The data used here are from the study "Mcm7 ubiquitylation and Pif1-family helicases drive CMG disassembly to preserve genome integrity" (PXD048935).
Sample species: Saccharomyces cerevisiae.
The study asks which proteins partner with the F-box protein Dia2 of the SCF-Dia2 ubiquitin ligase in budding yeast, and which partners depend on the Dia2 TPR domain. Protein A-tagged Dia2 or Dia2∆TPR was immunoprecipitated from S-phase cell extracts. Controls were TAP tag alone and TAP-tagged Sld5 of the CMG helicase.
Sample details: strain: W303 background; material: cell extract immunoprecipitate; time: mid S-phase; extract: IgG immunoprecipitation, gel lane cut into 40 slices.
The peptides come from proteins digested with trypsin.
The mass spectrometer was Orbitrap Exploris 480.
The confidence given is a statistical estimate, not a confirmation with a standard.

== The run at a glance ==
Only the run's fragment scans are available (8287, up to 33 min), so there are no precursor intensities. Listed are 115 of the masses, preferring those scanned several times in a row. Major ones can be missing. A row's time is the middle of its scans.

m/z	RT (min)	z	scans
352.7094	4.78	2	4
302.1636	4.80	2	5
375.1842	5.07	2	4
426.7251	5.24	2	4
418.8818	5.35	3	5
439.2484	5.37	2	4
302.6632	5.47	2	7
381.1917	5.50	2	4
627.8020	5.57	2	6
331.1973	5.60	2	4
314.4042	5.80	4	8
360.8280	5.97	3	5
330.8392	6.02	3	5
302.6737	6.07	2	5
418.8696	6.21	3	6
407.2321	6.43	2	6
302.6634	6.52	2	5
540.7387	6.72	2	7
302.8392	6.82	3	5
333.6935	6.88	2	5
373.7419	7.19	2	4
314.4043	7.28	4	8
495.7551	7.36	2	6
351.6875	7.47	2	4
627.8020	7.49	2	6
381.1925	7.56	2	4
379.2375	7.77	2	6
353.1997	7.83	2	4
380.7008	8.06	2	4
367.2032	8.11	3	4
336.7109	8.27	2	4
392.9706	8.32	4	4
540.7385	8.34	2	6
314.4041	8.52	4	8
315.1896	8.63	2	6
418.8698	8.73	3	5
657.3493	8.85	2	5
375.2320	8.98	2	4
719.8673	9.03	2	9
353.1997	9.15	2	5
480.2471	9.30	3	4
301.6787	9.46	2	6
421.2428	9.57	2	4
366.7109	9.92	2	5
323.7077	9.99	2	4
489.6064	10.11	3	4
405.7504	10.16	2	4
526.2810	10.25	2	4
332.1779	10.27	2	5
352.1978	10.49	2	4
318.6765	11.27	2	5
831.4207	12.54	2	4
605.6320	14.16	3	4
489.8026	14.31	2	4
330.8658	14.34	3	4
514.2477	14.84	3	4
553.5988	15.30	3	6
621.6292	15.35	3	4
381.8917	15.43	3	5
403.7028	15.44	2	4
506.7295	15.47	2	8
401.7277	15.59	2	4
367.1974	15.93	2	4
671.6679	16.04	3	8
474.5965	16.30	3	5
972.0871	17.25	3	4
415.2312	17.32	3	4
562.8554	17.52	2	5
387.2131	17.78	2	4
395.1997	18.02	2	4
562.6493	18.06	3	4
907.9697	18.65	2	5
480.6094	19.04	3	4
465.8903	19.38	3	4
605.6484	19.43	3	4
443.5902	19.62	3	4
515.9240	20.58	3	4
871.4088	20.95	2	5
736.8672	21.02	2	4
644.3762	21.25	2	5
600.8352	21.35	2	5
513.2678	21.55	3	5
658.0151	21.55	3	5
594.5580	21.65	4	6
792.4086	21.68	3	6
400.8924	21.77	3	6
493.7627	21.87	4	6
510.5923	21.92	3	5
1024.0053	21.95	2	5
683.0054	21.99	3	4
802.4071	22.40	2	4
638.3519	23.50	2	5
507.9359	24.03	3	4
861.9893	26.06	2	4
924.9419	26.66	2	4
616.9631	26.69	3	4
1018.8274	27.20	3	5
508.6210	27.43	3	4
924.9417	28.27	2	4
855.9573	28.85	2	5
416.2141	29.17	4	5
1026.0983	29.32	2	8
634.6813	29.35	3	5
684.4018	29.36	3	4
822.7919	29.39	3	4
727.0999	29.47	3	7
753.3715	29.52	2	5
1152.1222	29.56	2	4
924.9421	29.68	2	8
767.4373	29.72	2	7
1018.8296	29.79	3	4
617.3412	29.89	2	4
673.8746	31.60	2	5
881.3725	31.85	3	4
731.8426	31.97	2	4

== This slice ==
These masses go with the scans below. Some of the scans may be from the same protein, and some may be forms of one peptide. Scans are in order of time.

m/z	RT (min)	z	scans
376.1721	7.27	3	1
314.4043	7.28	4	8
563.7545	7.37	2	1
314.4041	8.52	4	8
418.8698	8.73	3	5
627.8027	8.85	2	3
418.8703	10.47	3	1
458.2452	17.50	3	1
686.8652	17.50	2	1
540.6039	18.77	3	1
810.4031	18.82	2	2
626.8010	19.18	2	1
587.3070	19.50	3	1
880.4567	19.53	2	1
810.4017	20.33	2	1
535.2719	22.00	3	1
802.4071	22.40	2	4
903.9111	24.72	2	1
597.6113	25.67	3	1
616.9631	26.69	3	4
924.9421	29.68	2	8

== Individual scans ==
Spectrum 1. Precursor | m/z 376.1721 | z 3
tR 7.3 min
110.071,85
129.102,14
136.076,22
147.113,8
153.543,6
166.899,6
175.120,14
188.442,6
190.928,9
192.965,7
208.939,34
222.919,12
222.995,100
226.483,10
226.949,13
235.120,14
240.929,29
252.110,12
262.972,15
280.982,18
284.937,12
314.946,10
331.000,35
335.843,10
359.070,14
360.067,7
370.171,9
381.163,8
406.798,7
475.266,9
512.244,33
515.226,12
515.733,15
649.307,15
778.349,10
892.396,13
Best candidate: PHNEHSYSR, secure, 99%
Peak annotations:
| m/z | ion |
|---|---|
| 110.07 | H immonium |
| 136.08 | Y immonium |
| 175.12 | y1 |
| 235.12 | b2 |
| 370.17 | p-H2O^3 |
| 381.16 | y6-NH3^2 |
| 512.24 | y4 |
| 515.23 | y8^2 |
| 515.73 | y8^2 M+1 |
| 649.31 | y5 |
| 778.35 | y6 |
| 892.40 | y7 |

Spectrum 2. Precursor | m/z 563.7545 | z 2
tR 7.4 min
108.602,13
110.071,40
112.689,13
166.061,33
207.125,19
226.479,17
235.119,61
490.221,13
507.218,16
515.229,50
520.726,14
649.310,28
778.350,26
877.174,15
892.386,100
The same neutral mass as scan 1, in a different charge state and at about the same time. The peaks in common include scan 1's b2, y5, y6, y7 and y8^2.
Best candidate: PHNEHSYSR, secure, 99%
Peak annotations:
| m/z | ion |
|---|---|
| 110.07 | H immonium |
| 207.13 | a2 |
| 235.12 | b2 |
| 515.23 | y8^2 |
| 649.31 | y5 |
| 778.35 | y6 |
| 892.39 | y7 |

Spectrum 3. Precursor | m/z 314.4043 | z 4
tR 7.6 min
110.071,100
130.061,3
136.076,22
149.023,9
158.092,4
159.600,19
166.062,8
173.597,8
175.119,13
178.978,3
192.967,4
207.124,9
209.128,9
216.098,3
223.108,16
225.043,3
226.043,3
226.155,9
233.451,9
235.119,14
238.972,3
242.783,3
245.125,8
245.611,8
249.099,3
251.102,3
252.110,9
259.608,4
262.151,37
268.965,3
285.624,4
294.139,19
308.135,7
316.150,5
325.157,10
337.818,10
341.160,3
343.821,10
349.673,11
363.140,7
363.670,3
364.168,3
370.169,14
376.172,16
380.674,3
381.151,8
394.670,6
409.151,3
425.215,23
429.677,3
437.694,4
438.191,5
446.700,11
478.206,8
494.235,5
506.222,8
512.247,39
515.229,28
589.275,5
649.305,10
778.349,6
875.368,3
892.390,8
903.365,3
Compared with scan 1, this peptide measures about 128.09 Da heavier. Recurring here: that scan's y1, y4, y5, y6, y7 and y8^2.
Best candidate: KPHNEHSYSR, secure, 99%
Peak annotations:
| m/z | ion |
|---|---|
| 110.07 | H immonium |
| 136.08 | Y immonium |
| 158.09 | y1-NH3 |
| 173.60 | b3-NH3^2 |
| 175.12 | y1 |
| 207.12 | int(PH-CO) |
| 209.13 | b2-NH3 |
| 223.11 | int(SY-CO) |
| 226.16 | b2 |
| 235.12 | int(PH) |
| 245.13 | y2-NH3 |
| 251.10 | int(SY) |
| 252.11 | int(HN) |
| 262.15 | y2 |
| 316.15 | y5-H2O^2 |
| 325.16 | y5^2 |
| 343.82 | y8^3 |
| 363.14 | int(HNE-H2O) |
| 363.67 | b6-NH3^2 |
| 376.17 | y9^3 |
| 380.67 | y6-H2O^2 |
| 381.15 | int(HNE) |
| 425.22 | y3 |
| 437.69 | y7-H2O^2 |
| 438.19 | y7-NH3^2 |
| 446.70 | y7^2 |
| 478.21 | int(PHNE) |
| 494.24 | y4-H2O |
| 506.22 | y8-H2O^2 |
| 512.25 | y4 |
| 515.23 | y8^2 |
| 589.28 | b5-NH3 |
| 649.31 | y5 |
| 778.35 | y6 |
| 875.37 | y7-NH3 |
| 892.39 | y7 |

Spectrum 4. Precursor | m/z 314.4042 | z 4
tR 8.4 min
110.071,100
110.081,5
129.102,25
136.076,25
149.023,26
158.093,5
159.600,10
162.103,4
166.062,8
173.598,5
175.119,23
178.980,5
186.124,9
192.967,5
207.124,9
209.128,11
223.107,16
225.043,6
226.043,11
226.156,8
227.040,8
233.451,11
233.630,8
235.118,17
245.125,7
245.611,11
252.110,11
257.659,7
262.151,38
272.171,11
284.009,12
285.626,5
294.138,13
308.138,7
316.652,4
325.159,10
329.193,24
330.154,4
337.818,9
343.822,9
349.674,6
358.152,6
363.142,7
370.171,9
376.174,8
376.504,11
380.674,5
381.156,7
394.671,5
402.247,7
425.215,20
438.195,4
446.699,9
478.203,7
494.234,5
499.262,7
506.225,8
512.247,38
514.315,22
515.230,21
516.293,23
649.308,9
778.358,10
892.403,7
Same precursor as scan 3. Shared peaks include scan 3's y5, y5^2, y6, y7, y7^2, y8^2, y8^3 and y9^3.
Best candidate: KPHNEHSYSR, secure, 99%
Peak annotations:
| m/z | ion |
|---|---|
| 110.07 | H immonium |
| 136.08 | Y immonium |
| 158.09 | y1-NH3 |
| 173.60 | b3-NH3^2 |
| 175.12 | y1 |
| 207.12 | int(PH-CO) |
| 209.13 | b2-NH3 |
| 226.16 | b2 |
| 235.12 | int(PH) |
| 245.13 | y2-NH3 |
| 252.11 | int(HN) |
| 262.15 | y2 |
| 325.16 | y5^2 |
| 343.82 | y8^3 |
| 363.14 | int(HNE-H2O) |
| 376.17 | y9^3 |
| 380.67 | y6-H2O^2 |
| 381.16 | int(HNE) |
| 425.22 | y3 |
| 446.70 | y7^2 |
| 478.20 | int(PHNE) |
| 494.23 | y4-H2O |
| 506.23 | y8-H2O^2 |
| 512.25 | y4 |
| 515.23 | y8^2 |
| 649.31 | y5 |
| 778.36 | y6 |
| 892.40 | y7 |

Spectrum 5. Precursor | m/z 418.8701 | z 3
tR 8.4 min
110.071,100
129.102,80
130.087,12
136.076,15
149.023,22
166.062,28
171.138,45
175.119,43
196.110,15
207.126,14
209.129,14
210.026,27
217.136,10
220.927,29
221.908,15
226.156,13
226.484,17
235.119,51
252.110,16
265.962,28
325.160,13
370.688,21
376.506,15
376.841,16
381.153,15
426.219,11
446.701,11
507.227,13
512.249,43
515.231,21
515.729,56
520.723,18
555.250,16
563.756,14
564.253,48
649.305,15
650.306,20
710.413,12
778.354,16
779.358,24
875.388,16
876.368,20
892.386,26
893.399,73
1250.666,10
Same neutral mass as scan 3, in a different charge state. Recurring here: scan 3's y1, y4, y5, y5^2, y6, y7, y7^2 and y8^2.
Best candidate: KPHNEHSYSR, secure, 99%
Peak annotations:
| m/z | ion |
|---|---|
| 110.07 | H immonium |
| 136.08 | Y immonium |
| 175.12 | y1 |
| 209.13 | b2-NH3 |
| 226.16 | b2 |
| 325.16 | y5^2 |
| 381.15 | int(HNE) |
| 446.70 | y7^2 |
| 512.25 | y4 |
| 515.23 | y8^2 |
| 555.25 | y9-NH3^2 |
| 563.76 | y9^2 |
| 649.31 | y5 |
| 778.35 | y6 |
| 892.39 | y7 |

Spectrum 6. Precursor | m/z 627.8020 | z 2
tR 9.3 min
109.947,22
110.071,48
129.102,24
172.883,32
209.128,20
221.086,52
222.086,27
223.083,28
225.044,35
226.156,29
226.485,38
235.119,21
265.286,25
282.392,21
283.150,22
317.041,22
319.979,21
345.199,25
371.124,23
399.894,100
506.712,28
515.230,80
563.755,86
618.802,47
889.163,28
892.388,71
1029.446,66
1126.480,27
Same neutral mass as scan 5, at another charge. The peaks in common include scan 5's b2, y7, y8^2 and y9^2.
Best candidate: KPHNEHSYSR, probable, 90%
Peak annotations:
| m/z | ion |
|---|---|
| 110.07 | H immonium |
| 209.13 | b2-NH3 |
| 226.16 | b2 |
| 235.12 | int(PH) |
| 345.20 | b3-H2O |
| 506.71 | y8-NH3^2 |
| 515.23 | y8^2 |
| 563.76 | y9^2 |
| 618.80 | p-H2O^2 |
| 892.39 | y7 |
| 1029.45 | y8 |
| 1126.48 | y9 |

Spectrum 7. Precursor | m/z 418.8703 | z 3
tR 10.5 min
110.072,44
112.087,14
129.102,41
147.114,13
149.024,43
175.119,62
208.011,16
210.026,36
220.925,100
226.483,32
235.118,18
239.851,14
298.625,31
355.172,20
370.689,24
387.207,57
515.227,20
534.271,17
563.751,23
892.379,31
Same neutral mass as scan 6, at another charge. Shared peaks include that scan's y7, y8^2 and y9^2.
Best candidate: KPHNEHSYSR, probable, 90%
Peak annotations:
| m/z | ion |
|---|---|
| 110.07 | H immonium |
| 112.09 | R-NH3 immonium |
| 175.12 | y1 |
| 515.23 | y8^2 |
| 563.75 | y9^2 |
| 892.38 | y7 |

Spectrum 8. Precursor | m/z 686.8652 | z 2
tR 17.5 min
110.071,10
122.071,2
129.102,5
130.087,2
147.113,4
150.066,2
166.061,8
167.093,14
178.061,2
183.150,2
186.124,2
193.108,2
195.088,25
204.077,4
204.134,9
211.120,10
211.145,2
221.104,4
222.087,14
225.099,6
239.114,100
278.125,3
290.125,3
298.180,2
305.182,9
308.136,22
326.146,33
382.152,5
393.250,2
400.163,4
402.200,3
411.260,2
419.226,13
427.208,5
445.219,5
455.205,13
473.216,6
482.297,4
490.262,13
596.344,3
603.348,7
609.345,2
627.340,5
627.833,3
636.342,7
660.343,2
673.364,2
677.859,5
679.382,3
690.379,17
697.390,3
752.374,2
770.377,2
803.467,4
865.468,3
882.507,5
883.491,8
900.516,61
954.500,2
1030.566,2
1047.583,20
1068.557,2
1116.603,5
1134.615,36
Best candidate: THSFPISLANTGK, secure, 99%
Peak annotations:
| m/z | ion |
|---|---|
| 110.07 | H immonium |
| 129.10 | y1-H2O |
| 130.09 | y1-NH3 |
| 147.11 | y1 |
| 183.15 | int(PI-CO) |
| 186.12 | y2-H2O |
| 204.13 | y2 |
| 211.12 | a2 |
| 211.15 | int(PI) |
| 221.10 | b2-H2O |
| 225.10 | int(HS) |
| 239.11 | b2 |
| 305.18 | y3 |
| 308.14 | b3-H2O |
| 326.15 | b3 |
| 402.20 | y4-NH3 |
| 411.26 | int(PISL) |
| 419.23 | y4 |
| 445.22 | a4 |
| 455.21 | b4-H2O |
| 473.22 | b4 |
| 482.30 | int(PISLA) |
| 490.26 | y5 |
| 596.34 | int(PISLAN) |
| 603.35 | y6 |
| 627.34 | y12-H2O^2 |
| 627.83 | y12-NH3^2 |
| 636.34 | y12^2 |
| 677.86 | p-H2O^2 |
| 690.38 | y7 |
| 752.37 | b7-H2O |
| 770.38 | b7 |
| 803.47 | y8 |
| 882.51 | y9-H2O |
| 883.49 | y9-NH3 |
| 900.52 | y9 |
| 954.50 | b9 |
| 1030.57 | y10-NH3 |
| 1047.58 | y10 |
| 1068.56 | b10 |
| 1116.60 | y11-H2O |
| 1134.62 | y11 |

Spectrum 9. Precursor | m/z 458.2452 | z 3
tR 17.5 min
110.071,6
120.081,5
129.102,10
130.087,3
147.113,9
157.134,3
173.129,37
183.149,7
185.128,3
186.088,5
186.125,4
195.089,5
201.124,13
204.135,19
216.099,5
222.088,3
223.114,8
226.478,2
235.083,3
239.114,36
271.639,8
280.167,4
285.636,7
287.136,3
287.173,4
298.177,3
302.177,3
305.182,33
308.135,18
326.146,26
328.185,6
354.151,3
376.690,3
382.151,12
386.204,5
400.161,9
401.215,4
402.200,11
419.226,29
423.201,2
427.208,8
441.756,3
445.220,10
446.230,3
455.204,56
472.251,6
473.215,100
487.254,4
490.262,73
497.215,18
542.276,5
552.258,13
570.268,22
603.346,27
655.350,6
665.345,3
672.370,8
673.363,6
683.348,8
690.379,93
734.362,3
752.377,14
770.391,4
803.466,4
The same neutral mass as scan 8, in a different charge state and at about the same time. The peaks in common include that scan's y1, y2, y3, y4, y5, y6, y7 and y8.
Best candidate: THSFPISLANTGK, secure, 99%
Peak annotations:
| m/z | ion |
|---|---|
| 110.07 | H immonium |
| 120.08 | F immonium |
| 129.10 | y1-H2O |
| 130.09 | y1-NH3 |
| 147.11 | y1 |
| 157.13 | int(LA-CO) |
| 173.13 | int(IS-CO) |
| 185.13 | int(LA) |
| 186.09 | int(AN) |
| 186.13 | y2-H2O |
| 201.12 | int(IS) |
| 204.14 | y2 |
| 216.10 | int(NT) |
| 239.11 | b2 |
| 280.17 | int(PIS-H2O) |
| 285.64 | b5^2 |
| 287.14 | int(ANT) |
| 287.17 | y3-H2O |
| 298.18 | int(PIS) |
| 302.18 | y6^2 |
| 305.18 | y3 |
| 308.14 | b3-H2O |
| 326.15 | b3 |
| 376.69 | b7-H2O^2 |
| 386.20 | int(SLAN) |
| 401.22 | y4-H2O |
| 402.20 | y4-NH3 |
| 419.23 | y4 |
| 441.76 | y9-H2O^2 |
| 445.22 | a4 |
| 455.20 | b4-H2O |
| 472.25 | y5-H2O |
| 473.22 | b4 |
| 490.26 | y5 |
| 542.28 | a5 |
| 552.26 | b5-H2O |
| 570.27 | b5 |
| 603.35 | y6 |
| 665.35 | b6-H2O |
| 672.37 | y7-H2O |
| 683.35 | b6 |
| 690.38 | y7 |
| 752.38 | b7-H2O |
| 770.39 | b7 |
| 803.47 | y8 |

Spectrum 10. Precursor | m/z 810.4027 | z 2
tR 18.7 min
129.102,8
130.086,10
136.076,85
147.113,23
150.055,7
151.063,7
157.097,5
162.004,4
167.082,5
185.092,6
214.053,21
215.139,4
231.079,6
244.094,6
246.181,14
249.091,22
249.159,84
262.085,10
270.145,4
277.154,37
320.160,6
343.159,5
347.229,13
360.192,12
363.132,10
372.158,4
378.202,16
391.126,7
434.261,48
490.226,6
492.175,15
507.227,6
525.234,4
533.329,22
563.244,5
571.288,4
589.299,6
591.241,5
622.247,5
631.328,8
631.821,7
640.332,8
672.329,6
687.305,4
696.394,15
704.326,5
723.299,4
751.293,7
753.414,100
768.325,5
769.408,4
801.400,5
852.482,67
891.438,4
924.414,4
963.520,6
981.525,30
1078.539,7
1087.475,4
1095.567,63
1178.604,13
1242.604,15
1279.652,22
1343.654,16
Best candidate: YLTM(ox)NEVGYVSTVK, secure, 99%
Peak annotations:
| m/z | ion |
|---|---|
| 129.10 | y1-H2O |
| 130.09 | y1-NH3 |
| 136.08 | Y immonium |
| 147.11 | y1 |
| 157.10 | int(VG) |
| 215.14 | int(LT) |
| 231.08 | int(TM(ox)-H2O) |
| 244.09 | int(NE) |
| 246.18 | y2 |
| 249.09 | int(TM(ox)) |
| 249.16 | a2 |
| 262.09 | int(M(ox)N) |
| 277.15 | b2 |
| 320.16 | int(VGY) |
| 343.16 | int(NEV) |
| 347.23 | y3 |
| 360.19 | b3-H2O |
| 363.13 | int(TM(ox)N) |
| 378.20 | b3 |
| 391.13 | int(M(ox)NE) |
| 434.26 | y4 |
| 492.18 | int(TM(ox)NE) |
| 507.23 | b4-H2O |
| 525.23 | b4 |
| 533.33 | y5 |
| 640.33 | y12-CH4SO^2 |
| 672.33 | y12^2 |
| 696.39 | y6 |
| 704.33 | b6-CH4SO |
| 751.29 | b6-NH3 |
| 753.41 | y7 |
| 768.33 | b6 |
| 801.40 | p-H2O^2 |
| 852.48 | y8 |
| 924.41 | b8 |
| 963.52 | y9-H2O |
| 981.53 | y9 |
| 1078.54 | y10-NH3 |
| 1087.48 | b9 |
| 1095.57 | y10 |
| 1178.60 | y11-CH4SO |
| 1242.60 | y11 |
| 1279.65 | y12-CH4SO |
| 1343.65 | y12 |

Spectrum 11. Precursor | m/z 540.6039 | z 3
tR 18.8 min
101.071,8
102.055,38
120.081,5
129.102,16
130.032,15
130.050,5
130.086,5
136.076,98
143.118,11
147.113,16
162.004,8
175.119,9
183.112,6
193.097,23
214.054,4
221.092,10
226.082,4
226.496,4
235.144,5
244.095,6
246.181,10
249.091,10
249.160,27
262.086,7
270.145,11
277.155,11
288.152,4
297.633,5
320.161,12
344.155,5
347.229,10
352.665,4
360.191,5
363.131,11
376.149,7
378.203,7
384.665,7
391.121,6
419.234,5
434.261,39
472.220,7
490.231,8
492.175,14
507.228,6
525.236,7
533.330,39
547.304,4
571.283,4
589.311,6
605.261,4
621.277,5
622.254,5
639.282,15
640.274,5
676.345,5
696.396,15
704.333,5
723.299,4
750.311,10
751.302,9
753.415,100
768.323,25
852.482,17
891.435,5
The same neutral mass as scan 10, at another charge and at about the same time. The peaks in common include scan 10's y1, y2, y3, y4, y5, y6, y7 and y8.
Best candidate: YLTM(ox)NEVGYVSTVK, secure, 99%
Peak annotations:
| m/z | ion |
|---|---|
| 102.06 | E immonium |
| 129.10 | y1-H2O |
| 130.09 | y1-NH3 |
| 136.08 | Y immonium |
| 147.11 | y1 |
| 193.10 | int(GY-CO) |
| 221.09 | int(GY) |
| 226.08 | int(NE-H2O) |
| 244.10 | int(NE) |
| 246.18 | y2 |
| 249.09 | int(TM(ox)) |
| 249.16 | a2 |
| 262.09 | int(M(ox)N) |
| 277.16 | b2 |
| 320.16 | int(VGY) |
| 347.23 | y3 |
| 360.19 | b3-H2O |
| 363.13 | int(TM(ox)N) |
| 378.20 | b3 |
| 434.26 | y4 |
| 492.18 | int(TM(ox)NE) |
| 507.23 | b4-H2O |
| 525.24 | b4 |
| 533.33 | y5 |
| 621.28 | b5-H2O |
| 622.25 | b5-NH3 |
| 639.28 | b5 |
| 696.40 | y6 |
| 750.31 | b6-H2O |
| 751.30 | b6-NH3 |
| 753.42 | y7 |
| 768.32 | b6 |
| 852.48 | y8 |

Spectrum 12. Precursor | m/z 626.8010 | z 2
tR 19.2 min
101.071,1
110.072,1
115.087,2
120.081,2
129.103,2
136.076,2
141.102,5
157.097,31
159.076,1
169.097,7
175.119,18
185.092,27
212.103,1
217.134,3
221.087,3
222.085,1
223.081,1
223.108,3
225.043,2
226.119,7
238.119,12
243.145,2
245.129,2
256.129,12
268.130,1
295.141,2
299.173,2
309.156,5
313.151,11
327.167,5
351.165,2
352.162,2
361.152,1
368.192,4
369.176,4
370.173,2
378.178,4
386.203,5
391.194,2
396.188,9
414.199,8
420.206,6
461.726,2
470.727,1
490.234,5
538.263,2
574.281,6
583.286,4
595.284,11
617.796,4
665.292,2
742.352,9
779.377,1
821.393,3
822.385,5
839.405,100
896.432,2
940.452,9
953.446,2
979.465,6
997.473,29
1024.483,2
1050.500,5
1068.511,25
Best candidate: SPAGTPFGFTDR, secure, 99%
Peak annotations:
| m/z | ion |
|---|---|
| 120.08 | F immonium |
| 141.10 | int(PA-CO) |
| 157.10 | a2 |
| 159.08 | int(GT) |
| 169.10 | int(PA) |
| 175.12 | y1 |
| 185.09 | b2 |
| 217.13 | int(PF-CO) |
| 226.12 | int(PAG) |
| 238.12 | b3-H2O |
| 245.13 | int(PF) |
| 256.13 | b3 |
| 295.14 | b4-H2O |
| 313.15 | b4 |
| 327.17 | int(PAGT) |
| 386.20 | a5 |
| 391.19 | y3 |
| 396.19 | b5-H2O |
| 414.20 | b5 |
| 420.21 | y7^2 |
| 461.73 | y8-H2O^2 |
| 470.73 | y8^2 |
| 490.23 | y9-H2O^2 |
| 538.26 | y4 |
| 574.28 | y11-H2O^2 |
| 583.29 | y11^2 |
| 595.28 | y5 |
| 617.80 | p-H2O^2 |
| 665.29 | int(PFGFTD) |
| 742.35 | y6 |
| 821.39 | y7-H2O |
| 822.39 | y7-NH3 |
| 839.41 | y7 |
| 940.45 | y8 |
| 979.47 | y9-H2O |
| 997.47 | y9 |
| 1050.50 | y10-H2O |
| 1068.51 | y10 |

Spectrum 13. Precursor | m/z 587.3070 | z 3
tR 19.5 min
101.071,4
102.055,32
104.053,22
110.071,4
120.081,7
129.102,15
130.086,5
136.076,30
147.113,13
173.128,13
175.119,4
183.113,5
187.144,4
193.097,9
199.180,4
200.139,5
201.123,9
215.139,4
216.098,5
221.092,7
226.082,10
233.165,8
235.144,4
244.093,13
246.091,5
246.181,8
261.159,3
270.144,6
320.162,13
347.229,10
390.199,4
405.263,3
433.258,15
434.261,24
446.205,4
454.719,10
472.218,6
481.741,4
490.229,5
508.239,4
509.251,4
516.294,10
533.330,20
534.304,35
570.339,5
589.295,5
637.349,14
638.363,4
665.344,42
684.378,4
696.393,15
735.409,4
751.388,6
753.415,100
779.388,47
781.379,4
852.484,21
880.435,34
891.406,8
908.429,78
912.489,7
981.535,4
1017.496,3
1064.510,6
Against scan 10, this peptide measures about 140.11 Da heavier. Shared peaks include that scan's y2, y3, y4, y5, y6, y7, y8 and y9. Shifted by that mass: that scan's b4 to 665.34 (b5 here), b6 to 908.43 (b7 here).
Best candidate: RYLTMNEVGYVSTVK, secure, 99%
Peak annotations:
| m/z | ion |
|---|---|
| 102.06 | E immonium |
| 104.05 | M immonium |
| 129.10 | y1-H2O |
| 130.09 | y1-NH3 |
| 136.08 | Y immonium |
| 147.11 | y1 |
| 173.13 | int(TV-CO) |
| 183.11 | int(TV-H2O) |
| 187.14 | int(LT-CO) |
| 193.10 | int(GY-CO) |
| 201.12 | int(TV) |
| 215.14 | int(LT) |
| 216.10 | int(NE-CO) |
| 221.09 | int(GY) |
| 226.08 | int(NE-H2O) |
| 244.09 | int(NE) |
| 246.09 | int(MN) |
| 246.18 | y2 |
| 320.16 | int(VGY) |
| 347.23 | y3 |
| 390.20 | b6^2 |
| 405.26 | a3 |
| 433.26 | b3 |
| 434.26 | y4 |
| 446.21 | b7-NH3^2 |
| 454.72 | b7^2 |
| 516.29 | b4-H2O |
| 533.33 | y5 |
| 534.30 | b4 |
| 637.35 | a5 |
| 665.34 | b5 |
| 696.39 | y6 |
| 735.41 | y7-H2O |
| 751.39 | a6 |
| 753.42 | y7 |
| 779.39 | b6 |
| 852.48 | y8 |
| 880.44 | a7 |
| 891.41 | b7-NH3 |
| 908.43 | b7 |
| 981.54 | y9 |

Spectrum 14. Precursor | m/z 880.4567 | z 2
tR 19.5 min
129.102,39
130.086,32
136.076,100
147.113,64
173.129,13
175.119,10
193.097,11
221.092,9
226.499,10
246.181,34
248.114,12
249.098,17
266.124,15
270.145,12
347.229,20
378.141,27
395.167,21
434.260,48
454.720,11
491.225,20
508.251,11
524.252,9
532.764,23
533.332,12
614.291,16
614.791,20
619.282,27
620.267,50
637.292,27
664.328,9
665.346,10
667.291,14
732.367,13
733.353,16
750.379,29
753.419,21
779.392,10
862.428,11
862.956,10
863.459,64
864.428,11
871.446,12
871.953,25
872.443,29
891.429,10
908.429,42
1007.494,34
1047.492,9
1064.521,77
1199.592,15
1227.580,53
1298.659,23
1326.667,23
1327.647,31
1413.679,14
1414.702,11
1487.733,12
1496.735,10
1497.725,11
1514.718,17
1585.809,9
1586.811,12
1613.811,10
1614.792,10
The same neutral mass as scan 13, in a different charge state and at about the same time. Shared peaks include scan 13's b7, b7^2, y1, y2, y3, y4, y5 and y7.
Best candidate: RYLTMNEVGYVSTVK, secure, 99%
Peak annotations:
| m/z | ion |
|---|---|
| 129.10 | y1-H2O |
| 130.09 | y1-NH3 |
| 136.08 | Y immonium |
| 147.11 | y1 |
| 193.10 | int(GY-CO) |
| 221.09 | int(GY) |
| 246.18 | y2 |
| 347.23 | y3 |
| 434.26 | y4 |
| 454.72 | b7^2 |
| 524.25 | b9-NH3^2 |
| 532.76 | b9^2 |
| 533.33 | y5 |
| 614.29 | b10^2 |
| 614.79 | b10^2 M+1 |
| 664.33 | y12^2 |
| 665.35 | b5 |
| 753.42 | y7 |
| 779.39 | b6 |
| 871.45 | p-H2O^2 |
| 871.95 | p-NH3^2 |
| 908.43 | b7 |
| 1007.49 | b8 |
| 1047.49 | b9-NH3 |
| 1064.52 | b9 |
| 1199.59 | a10 |
| 1227.58 | b10 |
| 1298.66 | a11 |
| 1326.67 | b11 |
| 1327.65 | y12 |
| 1413.68 | b12 |
| 1496.74 | b13-H2O |
| 1497.73 | b13-NH3 |
| 1514.72 | b13 |
| 1585.81 | y14-H2O |
| 1586.81 | y14-H2O M+1 |
| 1613.81 | b14 |

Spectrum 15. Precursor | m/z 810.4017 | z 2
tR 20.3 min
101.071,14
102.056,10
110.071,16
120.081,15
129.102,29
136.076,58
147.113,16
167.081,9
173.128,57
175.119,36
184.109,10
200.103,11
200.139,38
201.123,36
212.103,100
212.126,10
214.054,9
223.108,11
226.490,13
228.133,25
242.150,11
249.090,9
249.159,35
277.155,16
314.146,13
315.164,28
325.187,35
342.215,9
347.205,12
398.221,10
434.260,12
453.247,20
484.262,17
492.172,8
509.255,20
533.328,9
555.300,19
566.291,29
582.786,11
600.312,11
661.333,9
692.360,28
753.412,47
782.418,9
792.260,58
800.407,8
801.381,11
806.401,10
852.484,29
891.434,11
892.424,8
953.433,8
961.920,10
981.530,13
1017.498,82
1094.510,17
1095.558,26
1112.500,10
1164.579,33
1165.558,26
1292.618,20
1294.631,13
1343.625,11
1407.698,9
Same neutral mass as scan 11, in a different charge state, but 2 min later. Shared peaks include scan 11's b2, y1, y4, y5, y7 and y8.
Best candidate: YLTM(ox)NEVGYVSTVK, secure, 99%
Peak annotations:
| m/z | ion |
|---|---|
| 102.06 | E immonium |
| 129.10 | y1-H2O |
| 136.08 | Y immonium |
| 147.11 | y1 |
| 249.16 | a2 |
| 277.16 | b2 |
| 434.26 | y4 |
| 533.33 | y5 |
| 753.41 | y7 |
| 852.48 | y8 |
| 981.53 | y9 |
| 1095.56 | y10 |
| 1343.63 | y12 |

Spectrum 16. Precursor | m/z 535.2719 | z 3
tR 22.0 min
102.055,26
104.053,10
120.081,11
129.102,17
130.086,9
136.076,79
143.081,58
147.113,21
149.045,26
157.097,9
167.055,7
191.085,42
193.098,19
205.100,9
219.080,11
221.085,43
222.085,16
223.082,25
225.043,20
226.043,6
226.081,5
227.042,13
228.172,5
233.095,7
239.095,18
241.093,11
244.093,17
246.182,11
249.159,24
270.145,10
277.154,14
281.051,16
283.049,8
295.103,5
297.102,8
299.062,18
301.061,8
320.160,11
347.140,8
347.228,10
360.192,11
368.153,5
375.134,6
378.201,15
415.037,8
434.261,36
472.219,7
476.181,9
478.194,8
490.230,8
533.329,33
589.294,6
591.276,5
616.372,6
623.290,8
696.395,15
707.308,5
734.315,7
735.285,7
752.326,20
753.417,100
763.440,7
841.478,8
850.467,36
Against scan 15, this peptide measures about 15.99 Da lighter. The peaks in common include scan 15's b2, y1, y4, y5 and y7.
Best candidate: YLTMNEVGYVSTVK, secure, 99%
Peak annotations:
| m/z | ion |
|---|---|
| 102.06 | E immonium |
| 104.05 | M immonium |
| 129.10 | y1-H2O |
| 130.09 | y1-NH3 |
| 136.08 | Y immonium |
| 147.11 | y1 |
| 228.17 | y2-H2O |
| 246.18 | y2 |
| 249.16 | a2 |
| 277.15 | b2 |
| 320.16 | int(VGY) |
| 347.14 | int(TMN) |
| 347.23 | y3 |
| 360.19 | b3-H2O |
| 375.13 | int(MNE) |
| 378.20 | b3 |
| 434.26 | y4 |
| 476.18 | int(TMNE) |
| 533.33 | y5 |
| 623.29 | b5 |
| 696.40 | y6 |
| 734.32 | b6-H2O |
| 752.33 | b6 |
| 753.42 | y7 |

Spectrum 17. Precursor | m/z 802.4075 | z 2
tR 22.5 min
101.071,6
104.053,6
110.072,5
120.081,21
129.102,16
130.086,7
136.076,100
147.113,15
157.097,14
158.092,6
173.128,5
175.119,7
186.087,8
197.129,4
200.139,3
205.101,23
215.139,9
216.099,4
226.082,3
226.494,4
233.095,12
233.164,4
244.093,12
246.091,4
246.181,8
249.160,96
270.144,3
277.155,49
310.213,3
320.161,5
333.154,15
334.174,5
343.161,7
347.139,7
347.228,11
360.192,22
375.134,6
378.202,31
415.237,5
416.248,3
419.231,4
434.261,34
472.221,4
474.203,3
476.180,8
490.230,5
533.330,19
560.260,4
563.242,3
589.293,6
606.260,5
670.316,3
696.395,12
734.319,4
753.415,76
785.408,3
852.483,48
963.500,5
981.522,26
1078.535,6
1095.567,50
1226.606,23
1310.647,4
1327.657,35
The same neutral mass as scan 16, at another charge. Shared peaks include scan 16's b3, y1, y2, y3, y4, y5, y6 and y7.
Best candidate: YLTMNEVGYVSTVK, secure, 99%
Peak annotations:
| m/z | ion |
|---|---|
| 104.05 | M immonium |
| 129.10 | y1-H2O |
| 130.09 | y1-NH3 |
| 136.08 | Y immonium |
| 147.11 | y1 |
| 157.10 | int(VG) |
| 197.13 | int(LT-H2O) |
| 205.10 | int(TM-CO) |
| 215.14 | int(LT) |
| 216.10 | int(NE-CO) |
| 226.08 | int(NE-H2O) |
| 233.10 | int(TM) |
| 244.09 | int(NE) |
| 246.09 | int(MN) |
| 246.18 | y2 |
| 249.16 | a2 |
| 277.16 | b2 |
| 320.16 | int(VGY) |
| 343.16 | int(NEV) |
| 347.14 | int(TMN) |
| 347.23 | y3 |
| 360.19 | b3-H2O |
| 375.13 | int(MNE) |
| 378.20 | b3 |
| 416.25 | y4-H2O |
| 419.23 | int(VGYV) |
| 434.26 | y4 |
| 474.20 | int(MNEV) |
| 476.18 | int(TMNE) |
| 533.33 | y5 |
| 606.26 | b5-NH3 |
| 696.40 | y6 |
| 734.32 | b6-H2O |
| 753.42 | y7 |
| 852.48 | y8 |
| 981.52 | y9 |
| 1078.54 | y10-NH3 |
| 1095.57 | y10 |
| 1226.61 | y11 |
| 1327.66 | y12 |

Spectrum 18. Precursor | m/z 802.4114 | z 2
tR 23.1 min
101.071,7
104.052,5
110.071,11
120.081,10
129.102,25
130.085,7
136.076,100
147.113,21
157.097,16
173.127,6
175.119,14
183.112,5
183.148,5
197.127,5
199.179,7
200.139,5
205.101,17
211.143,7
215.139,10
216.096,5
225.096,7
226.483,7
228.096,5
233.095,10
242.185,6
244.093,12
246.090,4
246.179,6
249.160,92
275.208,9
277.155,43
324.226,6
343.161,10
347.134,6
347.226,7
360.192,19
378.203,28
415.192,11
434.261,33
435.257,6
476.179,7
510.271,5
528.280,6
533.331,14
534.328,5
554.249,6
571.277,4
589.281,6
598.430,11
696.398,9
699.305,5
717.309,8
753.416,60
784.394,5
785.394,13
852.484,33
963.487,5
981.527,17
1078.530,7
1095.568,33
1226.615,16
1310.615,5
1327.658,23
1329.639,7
Same precursor as scan 17. The peaks in common include that scan's y5, y6, y7, y8, y9, y10, y11 and y12.
Best candidate: YLTMNEVGYVSTVK, probable, 90%
Peak annotations:
| m/z | ion |
|---|---|
| 104.05 | M immonium |
| 129.10 | y1-H2O |
| 130.09 | y1-NH3 |
| 136.08 | Y immonium |
| 147.11 | y1 |
| 157.10 | int(VG) |
| 197.13 | int(LT-H2O) |
| 205.10 | int(TM-CO) |
| 215.14 | int(LT) |
| 216.10 | int(NE-CO) |
| 233.10 | int(TM) |
| 244.09 | int(NE) |
| 246.09 | int(MN) |
| 246.18 | y2 |
| 249.16 | a2 |
| 277.16 | b2 |
| 343.16 | int(NEV) |
| 347.23 | y3 |
| 360.19 | b3-H2O |
| 378.20 | b3 |
| 434.26 | y4 |
| 476.18 | int(TMNE) |
| 533.33 | y5 |
| 696.40 | y6 |
| 753.42 | y7 |
| 852.48 | y8 |
| 981.53 | y9 |
| 1095.57 | y10 |
| 1226.62 | y11 |
| 1327.66 | y12 |

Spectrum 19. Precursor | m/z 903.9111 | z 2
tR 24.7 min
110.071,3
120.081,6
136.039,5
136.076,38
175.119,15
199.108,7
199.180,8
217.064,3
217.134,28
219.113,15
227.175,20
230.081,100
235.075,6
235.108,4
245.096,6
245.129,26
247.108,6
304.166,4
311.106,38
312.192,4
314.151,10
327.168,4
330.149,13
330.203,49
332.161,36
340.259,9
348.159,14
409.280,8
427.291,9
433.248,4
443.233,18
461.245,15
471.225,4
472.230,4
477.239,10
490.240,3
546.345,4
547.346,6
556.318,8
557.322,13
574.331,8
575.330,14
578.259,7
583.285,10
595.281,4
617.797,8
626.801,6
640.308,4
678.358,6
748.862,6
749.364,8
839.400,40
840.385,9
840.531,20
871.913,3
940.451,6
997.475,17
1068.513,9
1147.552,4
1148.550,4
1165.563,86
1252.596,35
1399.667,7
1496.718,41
Compared with scan 12, the neutral mass is about 554.22 Da heavier. The peaks in common include that scan's y1, y5, y7, y8, y9, y10 and y11^2.
Best candidate: YM(ox)PFSPAGTPFGFTDR, secure, 99%
Peak annotations:
| m/z | ion |
|---|---|
| 120.08 | F immonium |
| 136.08 | Y immonium |
| 175.12 | y1 |
| 199.11 | int(TP) |
| 217.13 | int(PF-CO) |
| 235.11 | int(FS) |
| 245.10 | int(M(ox)P) |
| 245.13 | int(PF) |
| 247.11 | b2-CH4SO |
| 311.11 | b2 |
| 314.15 | int(PFS-H2O) |
| 327.17 | int(PAGT) |
| 332.16 | int(PFS) |
| 490.24 | y9-H2O^2 |
| 578.26 | y5-NH3 |
| 583.29 | y11^2 |
| 595.28 | y5 |
| 617.80 | y12-H2O^2 |
| 626.80 | y12^2 |
| 748.86 | y14^2 |
| 749.36 | y14^2 M+1 |
| 839.40 | y7 |
| 871.91 | p-CH4SO^2 |
| 940.45 | y8 |
| 997.48 | y9 |
| 1068.51 | y10 |
| 1147.55 | y11-H2O |
| 1148.55 | y11-H2O M+1 |
| 1165.56 | y11 |
| 1252.60 | y12 |
| 1399.67 | y13 |
| 1496.72 | y14 |

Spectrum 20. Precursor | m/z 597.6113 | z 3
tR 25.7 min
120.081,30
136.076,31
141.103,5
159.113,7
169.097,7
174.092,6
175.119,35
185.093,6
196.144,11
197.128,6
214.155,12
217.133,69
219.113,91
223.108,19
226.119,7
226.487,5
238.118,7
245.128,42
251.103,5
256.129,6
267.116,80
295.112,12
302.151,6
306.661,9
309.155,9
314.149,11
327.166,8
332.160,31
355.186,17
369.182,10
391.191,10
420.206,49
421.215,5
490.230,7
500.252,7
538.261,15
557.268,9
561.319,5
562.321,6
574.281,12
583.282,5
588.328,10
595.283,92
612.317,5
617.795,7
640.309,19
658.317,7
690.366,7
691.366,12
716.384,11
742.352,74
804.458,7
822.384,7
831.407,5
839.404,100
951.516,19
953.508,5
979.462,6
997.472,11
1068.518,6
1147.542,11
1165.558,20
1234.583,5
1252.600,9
Against scan 19, the neutral mass is about 16.00 Da lighter. Shared peaks include that scan's y1, y5, y7, y9, y10, y11, y11^2 and y12. Moved by the same mass: scan 19's b2 to 295.11.
Best candidate: YMPFSPAGTPFGFTDR, secure, 99%
Peak annotations:
| m/z | ion |
|---|---|
| 120.08 | F immonium |
| 136.08 | Y immonium |
| 141.10 | int(PA-CO) |
| 169.10 | int(PA) |
| 175.12 | y1 |
| 185.09 | int(SP) |
| 217.13 | int(PF-CO) |
| 226.12 | int(PAG) |
| 238.12 | int(SPA-H2O) |
| 245.13 | int(PF) |
| 256.13 | int(SPA) |
| 267.12 | a2 |
| 295.11 | b2 |
| 302.15 | int(PFG) |
| 314.15 | int(PFS-H2O) |
| 327.17 | int(PAGT) |
| 332.16 | int(PFS) |
| 391.19 | y3 |
| 420.21 | y7^2 |
| 490.23 | y9-H2O^2 |
| 500.25 | int(PFSPA) |
| 538.26 | y4 |
| 557.27 | int(PFSPAG) |
| 574.28 | y11-H2O^2 |
| 583.28 | y11^2 |
| 595.28 | y5 |
| 617.80 | y12-H2O^2 |
| 742.35 | y6 |
| 822.38 | y7-NH3 |
| 839.40 | y7 |
| 979.46 | y9-H2O |
| 997.47 | y9 |
| 1068.52 | y10 |
| 1147.54 | y11-H2O |
| 1165.56 | y11 |
| 1234.58 | y12-H2O |
| 1252.60 | y12 |

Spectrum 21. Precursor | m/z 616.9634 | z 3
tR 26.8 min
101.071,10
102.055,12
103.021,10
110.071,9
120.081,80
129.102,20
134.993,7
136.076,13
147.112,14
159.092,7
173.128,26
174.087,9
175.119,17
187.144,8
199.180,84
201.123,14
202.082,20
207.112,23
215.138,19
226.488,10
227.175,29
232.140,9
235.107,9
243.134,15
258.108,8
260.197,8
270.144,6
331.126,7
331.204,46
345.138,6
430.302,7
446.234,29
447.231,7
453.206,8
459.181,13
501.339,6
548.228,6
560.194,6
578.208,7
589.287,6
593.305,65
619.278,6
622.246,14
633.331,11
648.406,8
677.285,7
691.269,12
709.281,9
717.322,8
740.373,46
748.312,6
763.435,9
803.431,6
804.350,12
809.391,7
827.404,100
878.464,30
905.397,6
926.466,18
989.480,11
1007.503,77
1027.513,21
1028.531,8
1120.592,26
Best candidate: NSEQYSITVSFFDVGR, secure, 99%
Peak annotations:
| m/z | ion |
|---|---|
| 101.07 | Q immonium |
| 102.06 | E immonium |
| 120.08 | F immonium |
| 136.08 | Y immonium |
| 173.13 | int(SI-CO) |
| 174.09 | a2 |
| 175.12 | y1 |
| 187.14 | int(IT-CO) |
| 201.12 | int(SI) |
| 202.08 | b2 |
| 207.11 | int(SF-CO) |
| 215.14 | int(IT) |
| 232.14 | y2 |
| 235.11 | int(SF) |
| 258.11 | int(EQ) |
| 331.13 | b3 |
| 331.20 | y3 |
| 345.14 | int(SEQ) |
| 446.23 | y4 |
| 459.18 | b4 |
| 593.31 | y5 |
| 622.25 | b5 |
| 691.27 | b6-H2O |
| 709.28 | b6 |
| 740.37 | y6 |
| 804.35 | b7-H2O |
| 809.39 | y7-H2O |
| 827.40 | y7 |
| 905.40 | b8-H2O |
| 926.47 | y8 |
| 1027.51 | y9 |
Looks chimeric with: ILEDDFAVALK, charge 2, m/z 617.34; its peaks: y1 147.11, b2 227.18, y2 260.20, y4 430.30, y5 501.34, y6 648.41, y7 763.44, y8 878.46, y9 1007.50, y10 1120.59

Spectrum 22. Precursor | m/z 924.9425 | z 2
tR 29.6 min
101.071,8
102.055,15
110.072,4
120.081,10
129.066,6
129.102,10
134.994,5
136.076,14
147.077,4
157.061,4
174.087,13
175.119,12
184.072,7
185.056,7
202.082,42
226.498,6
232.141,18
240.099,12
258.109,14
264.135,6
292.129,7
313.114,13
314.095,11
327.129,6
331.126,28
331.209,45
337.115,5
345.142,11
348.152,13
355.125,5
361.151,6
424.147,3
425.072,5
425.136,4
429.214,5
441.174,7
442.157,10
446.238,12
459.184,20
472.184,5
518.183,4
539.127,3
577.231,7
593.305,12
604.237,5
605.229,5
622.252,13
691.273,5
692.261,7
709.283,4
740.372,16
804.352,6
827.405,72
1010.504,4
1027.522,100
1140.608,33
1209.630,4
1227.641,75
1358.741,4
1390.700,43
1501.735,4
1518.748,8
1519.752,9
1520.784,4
The same neutral mass as scan 21, in a different charge state, but 3 min later. The peaks in common include that scan's y1, y2, y3, y4, y5, y6, y7 and y9.
Best candidate: NSEQYSITVSFFDVGR, secure, 99%
Peak annotations:
| m/z | ion |
|---|---|
| 101.07 | Q immonium |
| 102.06 | E immonium |
| 120.08 | F immonium |
| 136.08 | Y immonium |
| 174.09 | a2 |
| 175.12 | y1 |
| 184.07 | b2-H2O |
| 185.06 | b2-NH3 |
| 202.08 | b2 |
| 232.14 | y2 |
| 240.10 | int(EQ-H2O) |
| 258.11 | int(EQ) |
| 264.14 | int(QY-CO) |
| 292.13 | int(QY) |
| 313.11 | b3-H2O |
| 314.10 | b3-NH3 |
| 327.13 | int(SEQ-H2O) |
| 331.13 | b3 |
| 331.21 | y3 |
| 345.14 | int(SEQ) |
| 429.21 | y4-NH3 |
| 441.17 | b4-H2O |
| 442.16 | b4-NH3 |
| 446.24 | y4 |
| 459.18 | b4 |
| 593.31 | y5 |
| 604.24 | b5-H2O |
| 622.25 | b5 |
| 691.27 | b6-H2O |
| 709.28 | b6 |
| 740.37 | y6 |
| 804.35 | b7-H2O |
| 827.41 | y7 |
| 1010.50 | y9-NH3 |
| 1027.52 | y9 |
| 1140.61 | y10 |
| 1209.63 | y11-H2O |
| 1227.64 | y11 |
| 1390.70 | y12 |
| 1501.74 | y13-NH3 |
| 1518.75 | y13 |
| 1519.75 | y13 M+1 |

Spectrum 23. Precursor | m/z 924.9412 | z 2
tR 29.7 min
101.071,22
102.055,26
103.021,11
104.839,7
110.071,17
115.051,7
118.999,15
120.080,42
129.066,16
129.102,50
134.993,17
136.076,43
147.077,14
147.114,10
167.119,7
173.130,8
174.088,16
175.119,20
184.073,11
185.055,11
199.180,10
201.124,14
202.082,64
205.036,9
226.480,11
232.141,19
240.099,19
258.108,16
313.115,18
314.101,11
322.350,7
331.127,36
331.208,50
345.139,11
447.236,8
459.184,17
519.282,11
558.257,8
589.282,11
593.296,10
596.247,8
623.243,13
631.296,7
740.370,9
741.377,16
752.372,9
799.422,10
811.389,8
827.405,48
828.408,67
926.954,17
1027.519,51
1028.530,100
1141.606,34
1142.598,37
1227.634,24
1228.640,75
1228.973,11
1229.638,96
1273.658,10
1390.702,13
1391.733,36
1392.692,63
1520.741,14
The same neutral mass as scan 21, at another charge, but 3 min later. Recurring here: scan 21's b3, b4, y1, y2, y3, y6, y7 and y9.
Best candidate: NSEQYSITVSFFDVGR, secure, 99%
Peak annotations:
| m/z | ion |
|---|---|
| 101.07 | Q immonium |
| 102.06 | E immonium |
| 120.08 | F immonium |
| 136.08 | Y immonium |
| 174.09 | a2 |
| 175.12 | y1 |
| 184.07 | b2-H2O |
| 185.06 | b2-NH3 |
| 202.08 | b2 |
| 232.14 | y2 |
| 313.12 | b3-H2O |
| 314.10 | b3-NH3 |
| 331.13 | b3 |
| 331.21 | y3 |
| 345.14 | int(SEQ) |
| 459.18 | b4 |
| 740.37 | y6 |
| 827.41 | y7 |
| 1027.52 | y9 |
| 1227.63 | y11 |
| 1390.70 | y12 |

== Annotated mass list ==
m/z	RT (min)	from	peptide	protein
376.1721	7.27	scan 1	PHNEHSYSR	CTF4
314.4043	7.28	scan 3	KPHNEHSYSR	CTF4
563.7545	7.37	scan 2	PHNEHSYSR	CTF4
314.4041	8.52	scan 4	KPHNEHSYSR	CTF4
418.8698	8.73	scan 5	KPHNEHSYSR	CTF4
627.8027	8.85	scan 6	KPHNEHSYSR	CTF4
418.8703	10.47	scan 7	KPHNEHSYSR	CTF4
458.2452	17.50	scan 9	THSFPISLANTGK	CTF4
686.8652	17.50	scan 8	THSFPISLANTGK	CTF4
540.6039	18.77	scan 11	YLTM(ox)NEVGYVSTVK	CTF4
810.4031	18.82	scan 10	YLTM(ox)NEVGYVSTVK	CTF4
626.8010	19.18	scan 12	SPAGTPFGFTDR	CTF4
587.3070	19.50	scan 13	RYLTMNEVGYVSTVK	CTF4
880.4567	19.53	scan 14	RYLTMNEVGYVSTVK	CTF4
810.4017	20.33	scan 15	YLTM(ox)NEVGYVSTVK	CTF4
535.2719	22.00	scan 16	YLTMNEVGYVSTVK	CTF4
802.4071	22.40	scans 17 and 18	YLTMNEVGYVSTVK	CTF4
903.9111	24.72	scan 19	YM(ox)PFSPAGTPFGFTDR	CTF4
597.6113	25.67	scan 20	YMPFSPAGTPFGFTDR	CTF4
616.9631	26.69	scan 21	NSEQYSITVSFFDVGR	CTF4
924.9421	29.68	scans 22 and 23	NSEQYSITVSFFDVGR	CTF4

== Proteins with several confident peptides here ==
- Scans 1, 2, 3, 4, 5, 6, 7, 8, 9, 10, 11, 12, 13, 14, 15, 16, 17, 18, 19, 20, 21, 22 and 23: 8 peptides of DNA polymerase alpha-binding protein (CTF4, Q01454). These scans cover residues 448-457, 461-473 and 476-522 of its 927 residues.